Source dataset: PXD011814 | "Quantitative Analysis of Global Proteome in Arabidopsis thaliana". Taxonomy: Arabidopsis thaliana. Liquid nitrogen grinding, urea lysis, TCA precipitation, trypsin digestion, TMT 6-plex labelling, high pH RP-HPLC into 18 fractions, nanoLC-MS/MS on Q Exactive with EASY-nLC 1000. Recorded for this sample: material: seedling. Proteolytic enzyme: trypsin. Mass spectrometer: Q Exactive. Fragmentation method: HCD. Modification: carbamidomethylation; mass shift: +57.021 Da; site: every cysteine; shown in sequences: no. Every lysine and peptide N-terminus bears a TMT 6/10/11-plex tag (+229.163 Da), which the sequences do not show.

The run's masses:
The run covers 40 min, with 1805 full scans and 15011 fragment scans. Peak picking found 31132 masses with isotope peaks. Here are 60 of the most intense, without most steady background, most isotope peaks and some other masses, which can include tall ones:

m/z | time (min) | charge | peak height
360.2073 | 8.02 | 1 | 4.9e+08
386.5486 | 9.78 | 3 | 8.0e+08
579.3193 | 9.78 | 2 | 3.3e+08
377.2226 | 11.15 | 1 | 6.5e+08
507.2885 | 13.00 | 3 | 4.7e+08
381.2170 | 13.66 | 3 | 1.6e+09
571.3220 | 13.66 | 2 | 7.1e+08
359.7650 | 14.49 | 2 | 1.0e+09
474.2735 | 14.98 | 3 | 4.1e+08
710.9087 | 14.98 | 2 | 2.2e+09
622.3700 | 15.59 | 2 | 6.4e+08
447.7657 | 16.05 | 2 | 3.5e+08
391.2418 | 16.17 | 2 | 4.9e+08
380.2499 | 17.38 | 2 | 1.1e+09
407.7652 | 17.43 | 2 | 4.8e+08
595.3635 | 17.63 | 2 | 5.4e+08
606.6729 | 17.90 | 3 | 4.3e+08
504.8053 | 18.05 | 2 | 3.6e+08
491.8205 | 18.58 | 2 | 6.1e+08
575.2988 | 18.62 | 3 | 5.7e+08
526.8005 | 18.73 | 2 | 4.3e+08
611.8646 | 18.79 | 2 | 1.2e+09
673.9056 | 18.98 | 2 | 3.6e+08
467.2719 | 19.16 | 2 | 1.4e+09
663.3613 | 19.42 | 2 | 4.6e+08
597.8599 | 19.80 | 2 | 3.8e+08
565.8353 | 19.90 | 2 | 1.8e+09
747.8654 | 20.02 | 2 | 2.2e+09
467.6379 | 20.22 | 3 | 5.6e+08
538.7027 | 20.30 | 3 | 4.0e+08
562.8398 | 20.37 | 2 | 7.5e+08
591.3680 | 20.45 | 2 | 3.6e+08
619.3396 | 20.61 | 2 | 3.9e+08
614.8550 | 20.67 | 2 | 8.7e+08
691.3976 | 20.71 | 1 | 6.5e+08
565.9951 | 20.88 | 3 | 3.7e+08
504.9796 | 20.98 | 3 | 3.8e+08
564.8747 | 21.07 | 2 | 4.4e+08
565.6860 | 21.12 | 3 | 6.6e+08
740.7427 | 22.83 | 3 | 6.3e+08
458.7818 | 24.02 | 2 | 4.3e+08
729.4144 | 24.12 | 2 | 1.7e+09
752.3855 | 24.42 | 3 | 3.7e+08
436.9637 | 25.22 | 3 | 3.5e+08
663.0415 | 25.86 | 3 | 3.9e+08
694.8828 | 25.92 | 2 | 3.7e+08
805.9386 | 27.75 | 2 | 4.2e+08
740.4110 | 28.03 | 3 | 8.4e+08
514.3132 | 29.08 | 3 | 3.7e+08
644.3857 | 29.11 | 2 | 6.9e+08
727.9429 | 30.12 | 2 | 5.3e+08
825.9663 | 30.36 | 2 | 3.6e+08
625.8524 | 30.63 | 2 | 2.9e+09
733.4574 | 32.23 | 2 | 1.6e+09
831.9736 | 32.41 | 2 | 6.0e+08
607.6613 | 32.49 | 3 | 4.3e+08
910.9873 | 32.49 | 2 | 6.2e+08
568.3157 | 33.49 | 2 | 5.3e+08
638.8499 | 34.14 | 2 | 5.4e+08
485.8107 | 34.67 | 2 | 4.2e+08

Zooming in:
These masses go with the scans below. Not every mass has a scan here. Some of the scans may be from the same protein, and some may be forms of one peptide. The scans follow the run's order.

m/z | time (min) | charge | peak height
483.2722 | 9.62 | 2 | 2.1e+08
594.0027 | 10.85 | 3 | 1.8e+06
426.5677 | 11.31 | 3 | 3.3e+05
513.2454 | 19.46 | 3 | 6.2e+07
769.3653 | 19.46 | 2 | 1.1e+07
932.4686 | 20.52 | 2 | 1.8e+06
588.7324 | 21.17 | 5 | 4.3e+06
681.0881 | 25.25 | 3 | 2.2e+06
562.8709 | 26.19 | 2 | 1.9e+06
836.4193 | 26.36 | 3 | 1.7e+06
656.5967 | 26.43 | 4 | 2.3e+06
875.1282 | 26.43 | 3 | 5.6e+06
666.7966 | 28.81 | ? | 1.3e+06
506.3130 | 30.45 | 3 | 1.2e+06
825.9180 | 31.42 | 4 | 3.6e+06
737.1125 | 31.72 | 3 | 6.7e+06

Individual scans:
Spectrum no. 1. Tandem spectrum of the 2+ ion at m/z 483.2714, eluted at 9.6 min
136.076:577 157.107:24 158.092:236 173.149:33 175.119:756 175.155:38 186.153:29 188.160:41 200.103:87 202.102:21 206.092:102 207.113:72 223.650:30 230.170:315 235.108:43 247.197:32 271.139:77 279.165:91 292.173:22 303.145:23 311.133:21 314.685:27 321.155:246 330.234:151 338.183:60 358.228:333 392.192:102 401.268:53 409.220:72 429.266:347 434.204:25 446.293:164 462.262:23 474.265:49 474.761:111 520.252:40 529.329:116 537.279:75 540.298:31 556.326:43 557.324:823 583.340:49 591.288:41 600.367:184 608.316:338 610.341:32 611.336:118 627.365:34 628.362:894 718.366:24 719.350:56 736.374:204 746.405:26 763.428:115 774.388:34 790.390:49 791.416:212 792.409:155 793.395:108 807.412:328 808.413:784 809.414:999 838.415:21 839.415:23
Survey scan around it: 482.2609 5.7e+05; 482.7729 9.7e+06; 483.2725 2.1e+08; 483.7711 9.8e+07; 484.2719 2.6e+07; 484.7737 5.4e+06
Ion assignments: none made
Proposed sequence: unknown

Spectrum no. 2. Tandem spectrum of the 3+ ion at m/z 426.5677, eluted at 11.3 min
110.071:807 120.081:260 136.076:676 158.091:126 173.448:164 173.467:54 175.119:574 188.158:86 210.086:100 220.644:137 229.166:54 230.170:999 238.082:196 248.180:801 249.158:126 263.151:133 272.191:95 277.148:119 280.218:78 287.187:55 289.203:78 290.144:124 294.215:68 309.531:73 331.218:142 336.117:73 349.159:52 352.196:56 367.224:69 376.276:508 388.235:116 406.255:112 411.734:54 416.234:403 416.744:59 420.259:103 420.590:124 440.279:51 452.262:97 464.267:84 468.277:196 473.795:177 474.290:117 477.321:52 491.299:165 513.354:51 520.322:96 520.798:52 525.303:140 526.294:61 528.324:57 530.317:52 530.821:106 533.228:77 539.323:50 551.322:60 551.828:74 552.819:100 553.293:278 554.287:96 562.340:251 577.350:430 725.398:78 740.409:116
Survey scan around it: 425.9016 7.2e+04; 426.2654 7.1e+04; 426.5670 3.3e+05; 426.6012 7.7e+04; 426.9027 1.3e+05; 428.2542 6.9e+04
Ion assignments: 376.276 y(1) +K, 491.299 y(2) +D, 562.340 y(3) +A, 725.398 y(4) +Y, 287.187 b(1) +G, 416.234 b(2) +E, 553.293 b(3) +H, 277.148 b(3)²⁺, 388.235 a(2), 525.303 a(3), 110.071 immonium H, 136.076 immonium Y, 230.170 tag ion
Proposed sequence: GEHYADK, probability 0.75
Protein: Pre-mRNA-processing factor 17 (Q9XIJ3), if the peptide is right

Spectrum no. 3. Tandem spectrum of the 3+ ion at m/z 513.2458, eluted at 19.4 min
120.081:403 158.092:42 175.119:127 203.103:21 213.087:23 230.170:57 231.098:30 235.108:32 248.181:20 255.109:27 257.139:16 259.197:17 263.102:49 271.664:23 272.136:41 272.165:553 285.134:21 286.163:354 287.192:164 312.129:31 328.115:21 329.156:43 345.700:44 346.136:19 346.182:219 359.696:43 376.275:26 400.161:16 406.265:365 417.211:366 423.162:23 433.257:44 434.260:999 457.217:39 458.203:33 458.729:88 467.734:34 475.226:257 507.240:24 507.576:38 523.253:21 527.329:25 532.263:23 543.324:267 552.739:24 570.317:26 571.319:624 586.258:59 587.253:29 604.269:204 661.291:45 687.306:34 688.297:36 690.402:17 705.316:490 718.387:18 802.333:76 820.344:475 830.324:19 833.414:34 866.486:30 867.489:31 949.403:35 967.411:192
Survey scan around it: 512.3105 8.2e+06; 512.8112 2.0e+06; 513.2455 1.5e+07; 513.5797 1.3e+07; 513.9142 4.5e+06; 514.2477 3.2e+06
Ion assignments: 175.119 y(1) +R, 346.182 y(3) +GN, 475.226 y(4) +E, 604.269 y(5) +E, 705.316 y(6) +T, 820.344 y(7) +D, 967.411 y(8) +F, 552.739 y(9)²⁺ +H, 287.192 b(1) +G, 434.260 b(2) +F, 571.319 b(3) +H, 286.163 b(3)²⁺, 718.387 b(4) +F, 359.696 b(4)²⁺, 833.414 b(5) +D, 417.211 b(5)²⁺, 467.734 b(6)²⁺ +T, 158.092 y(1)-NH3, 272.136 y(2)-NH3, 329.156 y(3)-NH3, 457.217 y(4)-H2O, 458.203 y(4)-NH3, 586.258 y(5)-H2O, 687.306 y(6)-H2O, 688.297 y(6)-NH3, 802.333 y(7)-H2O, 949.403 y(8)-H2O, 458.729 b(6)-H2O²⁺, 523.253 b(7)-H2O²⁺, 259.197 a(1), 406.265 a(2), 543.324 a(3), 507.240 prec-H2O³⁺, 203.103 internal-TE-CO, 213.087 internal-TE-H2O, 231.098 internal-TE, 235.108 internal-FD-CO, 257.139 internal-FH-CO, 263.102 internal-FD, 285.134 internal-FH, 400.161 internal-HFD, 120.081 immonium F, 230.170 tag ion, 507.576 prec-H2O³⁺ 13C
Proposed sequence: GFHFDTEEGNR, probability 0.99
Protein: Trigger factor-like protein TIG, Chloroplastic (TIG, Q8S9L5)

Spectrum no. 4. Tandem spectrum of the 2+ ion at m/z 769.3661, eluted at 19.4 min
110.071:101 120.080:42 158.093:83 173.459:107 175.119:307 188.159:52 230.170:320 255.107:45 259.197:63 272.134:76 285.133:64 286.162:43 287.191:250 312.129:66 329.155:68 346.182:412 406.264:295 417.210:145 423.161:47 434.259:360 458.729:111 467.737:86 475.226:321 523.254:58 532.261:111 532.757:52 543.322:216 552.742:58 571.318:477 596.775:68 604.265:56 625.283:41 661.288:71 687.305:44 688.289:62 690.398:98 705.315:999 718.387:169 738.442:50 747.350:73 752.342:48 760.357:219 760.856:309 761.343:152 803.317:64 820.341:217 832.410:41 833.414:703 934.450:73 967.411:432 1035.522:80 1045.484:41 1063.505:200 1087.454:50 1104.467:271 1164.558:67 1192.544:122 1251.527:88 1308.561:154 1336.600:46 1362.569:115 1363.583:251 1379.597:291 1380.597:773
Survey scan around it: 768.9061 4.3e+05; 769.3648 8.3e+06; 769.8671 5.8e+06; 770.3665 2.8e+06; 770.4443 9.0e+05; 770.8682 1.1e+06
Same neutral mass as scan 3, in a different charge state and at about the same time. The peaks in common include scan 3's y(1), y(3), y(4), y(5), y(6), y(7), y(8) and y(9)²⁺.
Ion assignments: 175.119 y(1) +R, 346.182 y(3) +GN, 475.226 y(4) +E, 604.265 y(5) +E, 705.315 y(6) +T, 820.341 y(7) +D, 967.411 y(8) +F, 1104.467 y(9) +H, 552.742 y(9)²⁺, 1251.527 y(10) +F, 287.191 b(1) +G, 434.259 b(2) +F, 571.318 b(3) +H, 718.387 b(4) +F, 833.414 b(5) +D, 417.210 b(5)²⁺, 467.737 b(6)²⁺ +T, 1063.505 b(7) +E, 1192.544 b(8) +E, 596.775 b(8)²⁺, 625.283 b(9)²⁺ +G, 158.093 y(1)-NH3, 272.134 y(2)-NH3, 329.155 y(3)-NH3, 687.305 y(6)-H2O, 688.289 y(6)-NH3, 803.317 y(7)-NH3, 458.729 b(6)-H2O²⁺, 1045.484 b(7)-H2O, 523.254 b(7)-H2O²⁺, 259.197 a(1), 406.264 a(2), 543.322 a(3), 760.357 prec-H2O²⁺, 760.856 prec-NH3²⁺, 285.133 internal-FH, 110.071 immonium H, 120.080 immonium F, 230.170 tag ion
Proposed sequence: GFHFDTEEGNR, probability 0.99
Protein: Trigger factor-like protein TIG, Chloroplastic (TIG, Q8S9L5)

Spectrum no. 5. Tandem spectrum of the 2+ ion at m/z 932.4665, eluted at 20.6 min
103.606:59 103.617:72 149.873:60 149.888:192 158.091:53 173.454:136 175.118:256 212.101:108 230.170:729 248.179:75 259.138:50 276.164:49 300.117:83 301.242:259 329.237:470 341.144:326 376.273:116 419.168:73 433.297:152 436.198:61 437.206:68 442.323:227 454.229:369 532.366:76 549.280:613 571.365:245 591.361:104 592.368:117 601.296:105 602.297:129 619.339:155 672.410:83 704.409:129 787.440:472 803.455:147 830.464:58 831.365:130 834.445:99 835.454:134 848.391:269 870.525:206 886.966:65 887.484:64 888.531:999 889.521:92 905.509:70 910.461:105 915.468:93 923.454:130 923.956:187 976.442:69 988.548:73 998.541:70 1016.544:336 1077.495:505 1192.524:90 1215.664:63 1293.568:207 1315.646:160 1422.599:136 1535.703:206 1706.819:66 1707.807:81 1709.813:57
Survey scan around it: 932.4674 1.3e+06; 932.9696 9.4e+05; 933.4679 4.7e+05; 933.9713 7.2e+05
Ion assignments: 175.118 y(1) +R, 276.164 y(2) +T, 436.198 y(3) +C, 549.280 y(4) +L, 848.391 y(7) +PSD, 976.442 y(8) +Q, 1077.495 y(9) +T, 1192.524 y(10) +D, 1293.568 y(11) +T, 1422.599 y(12) +E, 1535.703 y(13) +I, 329.237 b(1) +V, 442.323 b(2) +I, 571.365 b(3) +E, 672.410 b(4) +T, 787.440 b(5) +D, 1016.544 b(7) +TQ, 1315.646 b(10) +PSD, 158.091 y(1)-NH3, 259.138 y(2)-NH3, 419.168 y(3)-NH3, 831.365 y(7)-NH3, 998.541 b(7)-H2O, 301.242 a(1), 988.548 a(7), 923.454 prec-H2O²⁺, 923.956 prec-NH3²⁺, 300.117 internal-PSD, 230.170 tag ion
Proposed sequence: VIETDTQPSDLCTR, probability 0.99
Protein: SLH domain-containing protein (AN1_LOCUS23128, A0A654G3J9)

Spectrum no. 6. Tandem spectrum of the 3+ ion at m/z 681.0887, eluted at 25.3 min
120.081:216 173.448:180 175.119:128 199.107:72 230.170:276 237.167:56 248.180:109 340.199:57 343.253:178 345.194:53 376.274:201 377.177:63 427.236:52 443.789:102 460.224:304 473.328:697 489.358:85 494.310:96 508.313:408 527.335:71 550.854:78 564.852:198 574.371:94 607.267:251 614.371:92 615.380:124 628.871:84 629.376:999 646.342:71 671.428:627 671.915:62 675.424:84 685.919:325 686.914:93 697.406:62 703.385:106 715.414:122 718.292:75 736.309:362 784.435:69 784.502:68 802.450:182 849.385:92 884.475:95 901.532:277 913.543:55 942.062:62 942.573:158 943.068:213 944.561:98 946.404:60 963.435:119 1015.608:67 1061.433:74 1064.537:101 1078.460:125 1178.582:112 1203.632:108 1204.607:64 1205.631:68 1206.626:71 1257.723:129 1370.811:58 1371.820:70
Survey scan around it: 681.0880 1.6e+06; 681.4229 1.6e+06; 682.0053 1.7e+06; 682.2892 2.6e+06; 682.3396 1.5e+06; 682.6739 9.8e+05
Ion assignments: 376.274 y(1) +K, 473.328 y(2) +P, 237.167 y(2)²⁺, 574.371 y(3) +T, 671.428 y(4) +P, 784.502 y(5) +L, 913.543 y(6) +E, 443.789 b(4)²⁺, 1015.608 b(5) +E, 508.313 b(5)²⁺, 564.852 b(6)²⁺ +I, 1257.723 b(7) +E, 629.376 b(7)²⁺, 1370.811 b(8) +L, 685.919 b(8)²⁺, 675.424 prec-NH3³⁺, 199.107 internal-PT, 230.170 tag ion, 1371.820 b(8) 13C
Proposed sequence: GKIEEIELPTPK, probability 0.99
Protein: Protein arginine N-methyltransferase 1.1 (PRMT11, Q9SU94)

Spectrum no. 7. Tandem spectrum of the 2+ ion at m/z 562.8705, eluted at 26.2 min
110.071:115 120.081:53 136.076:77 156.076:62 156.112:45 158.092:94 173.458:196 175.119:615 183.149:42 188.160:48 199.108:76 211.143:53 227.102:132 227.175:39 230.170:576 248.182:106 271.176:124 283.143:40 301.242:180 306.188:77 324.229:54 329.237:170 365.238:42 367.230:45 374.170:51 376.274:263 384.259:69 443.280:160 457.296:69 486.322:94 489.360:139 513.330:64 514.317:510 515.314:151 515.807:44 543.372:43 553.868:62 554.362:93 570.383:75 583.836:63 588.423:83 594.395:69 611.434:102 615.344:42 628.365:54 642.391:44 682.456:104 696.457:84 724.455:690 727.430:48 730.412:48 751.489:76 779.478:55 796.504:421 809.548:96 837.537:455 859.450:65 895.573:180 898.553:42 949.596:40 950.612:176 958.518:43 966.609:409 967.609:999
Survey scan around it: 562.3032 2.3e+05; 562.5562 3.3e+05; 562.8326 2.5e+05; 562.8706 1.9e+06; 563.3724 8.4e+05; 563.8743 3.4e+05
Ion assignments: 175.119 y(1) +R, 682.456 y(6), 796.504 y(7) +N, 329.237 b(1) +V, 443.280 b(2) +N, 514.317 b(3) +A, 724.455 b(5) +PL, 837.537 b(6) +L, 950.612 b(7) +L, 158.092 y(1)-NH3, 271.176 y(2)-NH3, 384.259 y(3)-NH3, 594.395 y(5)-NH3, 779.478 y(7)-NH3, 301.242 a(1), 486.322 a(3), 696.457 a(5), 809.548 a(6), 553.868 prec-H2O²⁺, 554.362 prec-NH3²⁺, 183.149 internal-PL-CO, 211.143 internal-PL, 227.175 internal-LL, 324.229 internal-PLL, 230.170 tag ion
Proposed sequence: VNAPLLLR, probability 0.99
Protein: S-formylglutathione hydrolase (SFGH, Q8LAS8)

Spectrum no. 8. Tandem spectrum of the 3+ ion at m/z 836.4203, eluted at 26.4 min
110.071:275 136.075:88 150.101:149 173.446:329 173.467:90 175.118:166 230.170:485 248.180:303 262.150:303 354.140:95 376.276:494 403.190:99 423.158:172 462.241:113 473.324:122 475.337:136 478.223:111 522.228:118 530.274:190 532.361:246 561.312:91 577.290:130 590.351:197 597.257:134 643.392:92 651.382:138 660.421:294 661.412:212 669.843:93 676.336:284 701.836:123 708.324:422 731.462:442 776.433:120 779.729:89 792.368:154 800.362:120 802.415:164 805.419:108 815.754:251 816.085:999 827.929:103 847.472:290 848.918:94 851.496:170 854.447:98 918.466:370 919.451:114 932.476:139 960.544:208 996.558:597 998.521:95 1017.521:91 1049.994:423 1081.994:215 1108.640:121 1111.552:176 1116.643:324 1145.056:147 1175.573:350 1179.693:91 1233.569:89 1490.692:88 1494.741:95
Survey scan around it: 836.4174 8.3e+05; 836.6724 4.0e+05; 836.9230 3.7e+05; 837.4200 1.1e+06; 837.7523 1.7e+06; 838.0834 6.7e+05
Ion assignments: 175.118 y(1) +R, 262.150 y(2) +S, 478.223 y(4) +TD, 577.290 y(5) +V, 932.476 y(8) +NQI, 1175.573 y(10) +DQ, 1490.692 y(13) +DTV, 708.324 b(4), 918.466 b(6) +PL, 1017.521 b(7) +V, 230.170 tag ion
Proposed sequence: AM[Oxidation]MEPLVDTVDQNQIVTDSR, probability 0.55; or AMM[Oxidation]EPLVDTVDQNQIVTDSR, probability 0.30
Protein: Protein arginine N-methyltransferase 1.1 (PRMT11, Q9SU94)

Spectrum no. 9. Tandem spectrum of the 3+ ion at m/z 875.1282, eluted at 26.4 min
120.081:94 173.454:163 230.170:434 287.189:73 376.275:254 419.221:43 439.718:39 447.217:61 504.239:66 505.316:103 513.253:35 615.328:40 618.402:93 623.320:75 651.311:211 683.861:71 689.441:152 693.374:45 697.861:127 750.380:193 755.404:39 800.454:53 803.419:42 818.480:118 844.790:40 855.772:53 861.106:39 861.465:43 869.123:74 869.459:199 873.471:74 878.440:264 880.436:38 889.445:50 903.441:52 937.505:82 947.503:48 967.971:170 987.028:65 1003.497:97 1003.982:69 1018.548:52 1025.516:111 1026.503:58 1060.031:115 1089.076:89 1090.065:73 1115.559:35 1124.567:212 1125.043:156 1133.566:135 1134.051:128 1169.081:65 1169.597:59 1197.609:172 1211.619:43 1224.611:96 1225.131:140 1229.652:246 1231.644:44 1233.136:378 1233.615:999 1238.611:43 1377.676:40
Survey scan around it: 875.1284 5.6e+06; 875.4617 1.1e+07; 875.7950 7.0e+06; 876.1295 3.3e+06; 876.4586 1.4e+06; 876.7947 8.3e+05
Ion assignments: 376.275 y(1) +K, 505.316 y(2) +E, 618.402 y(3) +L, 689.441 y(4) +A, 818.480 y(5) +E, 1018.548 y(7) +AE, 1229.652 y(9) +PN, 615.328 y(9)²⁺, 693.374 y(10)²⁺ +R, 873.471 y(13)²⁺ +FVN, 937.505 y(14)²⁺ +Q, 987.028 y(15)²⁺ +V, 1089.076 y(17)²⁺ +GF, 1169.081 y(18)²⁺ +C, 287.189 b(1) +G, 447.217 b(2) +C, 504.239 b(3) +G, 651.311 b(4) +F, 750.380 b(5) +V, 878.440 b(6) +Q, 1025.516 b(7) +F, 1124.567 b(8) +V, 1238.611 b(9) +N, 697.861 b(10)²⁺ +R, 803.419 b(12)²⁺ +PN, 903.441 b(14)²⁺ +AE, 967.971 b(15)²⁺ +E, 1003.497 b(16)²⁺ +A, 1060.031 b(17)²⁺ +L, 1115.559 y(8)-NH3, 1377.676 b(10)-NH3, 419.221 a(2), 869.123 prec-H2O³⁺, 869.459 prec-NH3³⁺, 120.081 immonium F, 230.170 tag ion
Proposed sequence: GCGFVQFVNRPNAEEALEK, probability 0.99
Protein: Polyadenylate-binding protein RBP47C' (RBP47C', Q9SX80) (or a close relative)

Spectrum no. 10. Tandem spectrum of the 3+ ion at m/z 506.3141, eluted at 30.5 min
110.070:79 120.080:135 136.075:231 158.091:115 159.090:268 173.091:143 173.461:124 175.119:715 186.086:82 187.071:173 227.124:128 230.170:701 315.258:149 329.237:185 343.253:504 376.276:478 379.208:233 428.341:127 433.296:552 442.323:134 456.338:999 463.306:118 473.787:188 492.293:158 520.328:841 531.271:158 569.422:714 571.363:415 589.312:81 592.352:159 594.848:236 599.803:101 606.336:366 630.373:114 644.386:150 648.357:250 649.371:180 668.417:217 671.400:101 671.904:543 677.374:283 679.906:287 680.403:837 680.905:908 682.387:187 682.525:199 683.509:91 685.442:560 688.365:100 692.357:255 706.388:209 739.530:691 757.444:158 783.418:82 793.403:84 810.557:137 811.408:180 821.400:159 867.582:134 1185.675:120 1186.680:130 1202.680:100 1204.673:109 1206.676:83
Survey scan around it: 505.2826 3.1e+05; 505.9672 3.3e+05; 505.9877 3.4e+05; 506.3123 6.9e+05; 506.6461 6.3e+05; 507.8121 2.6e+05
Ion assignments: 175.119 y(1) +R, 473.787 y(5)²⁺, 594.848 y(7)²⁺ +LE, 329.237 b(1) +V, 442.323 b(2) +L, 571.363 b(3) +E, 757.444 b(4) +W, 671.904 b(7)²⁺ +LKD, 158.091 y(1)-NH3, 630.373 y(3)-NH3, 159.090 immonium W, 230.170 tag ion
Proposed sequence: VLEWLKDR, probability 0.95
Protein: Trigger factor-like protein TIG, Chloroplastic (TIG, Q8S9L5)

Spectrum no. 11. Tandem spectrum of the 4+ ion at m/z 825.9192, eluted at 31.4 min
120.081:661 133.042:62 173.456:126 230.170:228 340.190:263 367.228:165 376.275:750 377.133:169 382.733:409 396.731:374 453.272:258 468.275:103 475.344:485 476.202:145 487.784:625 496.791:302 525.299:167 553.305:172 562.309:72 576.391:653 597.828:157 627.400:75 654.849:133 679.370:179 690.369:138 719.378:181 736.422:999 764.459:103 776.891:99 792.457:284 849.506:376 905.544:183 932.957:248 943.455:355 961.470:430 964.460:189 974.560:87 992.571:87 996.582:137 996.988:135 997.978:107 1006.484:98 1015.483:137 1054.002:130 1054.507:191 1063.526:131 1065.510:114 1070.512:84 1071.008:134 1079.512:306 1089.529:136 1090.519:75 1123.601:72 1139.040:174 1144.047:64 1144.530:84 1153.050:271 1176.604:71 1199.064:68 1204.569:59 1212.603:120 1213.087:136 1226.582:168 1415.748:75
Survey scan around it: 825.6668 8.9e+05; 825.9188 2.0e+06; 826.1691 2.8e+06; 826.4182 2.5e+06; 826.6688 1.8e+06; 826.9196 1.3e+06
Ion assignments: 376.275 y(1) +K, 367.228 b(1) +H, 468.275 b(2) +T, 525.299 b(3) +G, 679.370 b(5) +PG, 340.190 b(5)²⁺, 792.457 b(6) +I, 396.731 b(6)²⁺, 905.544 b(7) +L, 453.272 b(7)²⁺, 992.571 b(8) +S, 496.791 b(8)²⁺, 943.455 y(15)-NH3²⁺, 1071.008 y(18)-H2O²⁺, 1144.530 y(19)-H2O²⁺, 974.560 b(8)-H2O, 487.784 b(8)-H2O²⁺, 1054.002 b(20)-H2O²⁺, 1054.507 b(20)-NH3²⁺, 764.459 a(6), 120.081 immonium F, 133.042 immonium C(cam), 230.170 tag ion
Proposed sequence: HTGPGILSM[Oxidation]ANAGANTNGSQFFICTEK selected as M+3, probability 0.75; or HTGPGILSM[Oxidation]ANAGANTN[Deamidated]GSQFFICTEK selected as M+2, probability 0.10
Protein: Peptidyl-prolyl cis-trans isomerase CYP19-1 (CYP19-1, Q38900)

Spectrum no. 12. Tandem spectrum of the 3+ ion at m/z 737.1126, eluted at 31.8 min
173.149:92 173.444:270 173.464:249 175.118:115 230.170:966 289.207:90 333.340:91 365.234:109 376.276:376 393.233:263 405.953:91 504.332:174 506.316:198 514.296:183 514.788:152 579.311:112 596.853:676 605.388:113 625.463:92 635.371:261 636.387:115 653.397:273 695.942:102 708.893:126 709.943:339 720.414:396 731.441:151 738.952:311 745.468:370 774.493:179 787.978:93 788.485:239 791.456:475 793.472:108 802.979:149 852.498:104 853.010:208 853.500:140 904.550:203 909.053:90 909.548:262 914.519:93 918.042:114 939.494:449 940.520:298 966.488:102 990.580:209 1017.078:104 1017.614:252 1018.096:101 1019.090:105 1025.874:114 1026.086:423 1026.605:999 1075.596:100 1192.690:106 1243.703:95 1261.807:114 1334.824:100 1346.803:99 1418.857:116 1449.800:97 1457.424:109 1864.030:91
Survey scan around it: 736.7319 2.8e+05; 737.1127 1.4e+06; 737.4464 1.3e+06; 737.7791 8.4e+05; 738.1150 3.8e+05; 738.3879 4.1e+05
Ion assignments: 376.276 y(1) +K, 504.332 y(2) +Q, 635.371 y(3) +M, 791.456 y(5) +GV, 904.550 y(6) +L, 1017.614 y(7) +L, 745.468 y(9)²⁺ +KD, 802.979 y(10)²⁺ +D, 852.498 y(11)²⁺ +V, 909.053 y(12)²⁺ +I, 393.233 b(1) +Y, 506.316 b(2) +I, 605.388 b(3) +V, 720.414 b(4) +D, 1192.690 b(6) +KD, 596.853 b(6)²⁺, 653.397 b(7)²⁺ +L, 1418.857 b(8) +L, 709.943 b(8)²⁺, 787.978 b(10)²⁺ +GV, 853.500 b(11)²⁺ +M, 365.234 a(1), 731.441 prec-NH3³⁺, 230.170 tag ion
Proposed sequence: YIVDKDLLGVMQK, probability 0.99
Protein: Aspartate carbamoyltransferase, chloroplastic (PYRB, P49077)

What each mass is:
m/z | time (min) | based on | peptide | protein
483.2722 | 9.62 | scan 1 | not assigned | -
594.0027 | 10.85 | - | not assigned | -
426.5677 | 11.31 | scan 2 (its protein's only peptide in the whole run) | GEHYADK (uncertain) | Pre-mRNA-processing factor 17 (Q9XIJ3), if the peptide is right (rests on one peptide)
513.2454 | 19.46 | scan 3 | GFHFDTEEGNR | TIG
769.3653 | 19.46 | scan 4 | GFHFDTEEGNR | TIG
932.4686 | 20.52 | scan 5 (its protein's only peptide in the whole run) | VIETDTQPSDLCTR | SLH domain-containing protein (A0A654G3J9) (rests on one peptide)
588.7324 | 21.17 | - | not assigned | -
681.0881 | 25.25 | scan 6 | GKIEEIELPTPK | PRMT11
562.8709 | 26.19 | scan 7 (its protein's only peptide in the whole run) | VNAPLLLR | SFGH (rests on one peptide)
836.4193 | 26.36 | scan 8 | AM[Oxidation]MEPLVDTVDQNQIVTDSR (site uncertain) | PRMT11
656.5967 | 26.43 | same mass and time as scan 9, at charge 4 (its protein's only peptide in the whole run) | GCGFVQFVNRPNAEEALEK | RBP47C' (or a close relative) (rests on one peptide)
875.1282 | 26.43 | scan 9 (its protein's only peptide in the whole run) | GCGFVQFVNRPNAEEALEK | RBP47C' (or a close relative) (rests on one peptide)
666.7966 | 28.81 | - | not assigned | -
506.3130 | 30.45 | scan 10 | VLEWLKDR | TIG
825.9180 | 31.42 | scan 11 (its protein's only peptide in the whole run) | HTGPGILSM[Oxidation]ANAGANTNGSQFFICTEK selected as M+3 (uncertain) | CYP19-1 (rests on one peptide)
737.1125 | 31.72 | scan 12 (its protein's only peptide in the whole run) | YIVDKDLLGVMQK | PYRB (rests on one peptide)

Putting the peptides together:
- Scans 3, 4 and 10: 2 peptides of Trigger factor-like protein TIG, Chloroplastic (TIG, Q8S9L5). These scans cover residues 300-310 and 532-539 of its 547 residues.
- Scans 6 and 8: 2 peptides of Protein arginine N-methyltransferase 1.1 (PRMT11, Q9SU94). These scans cover residues 163-174 and 250-269 of its 390 residues.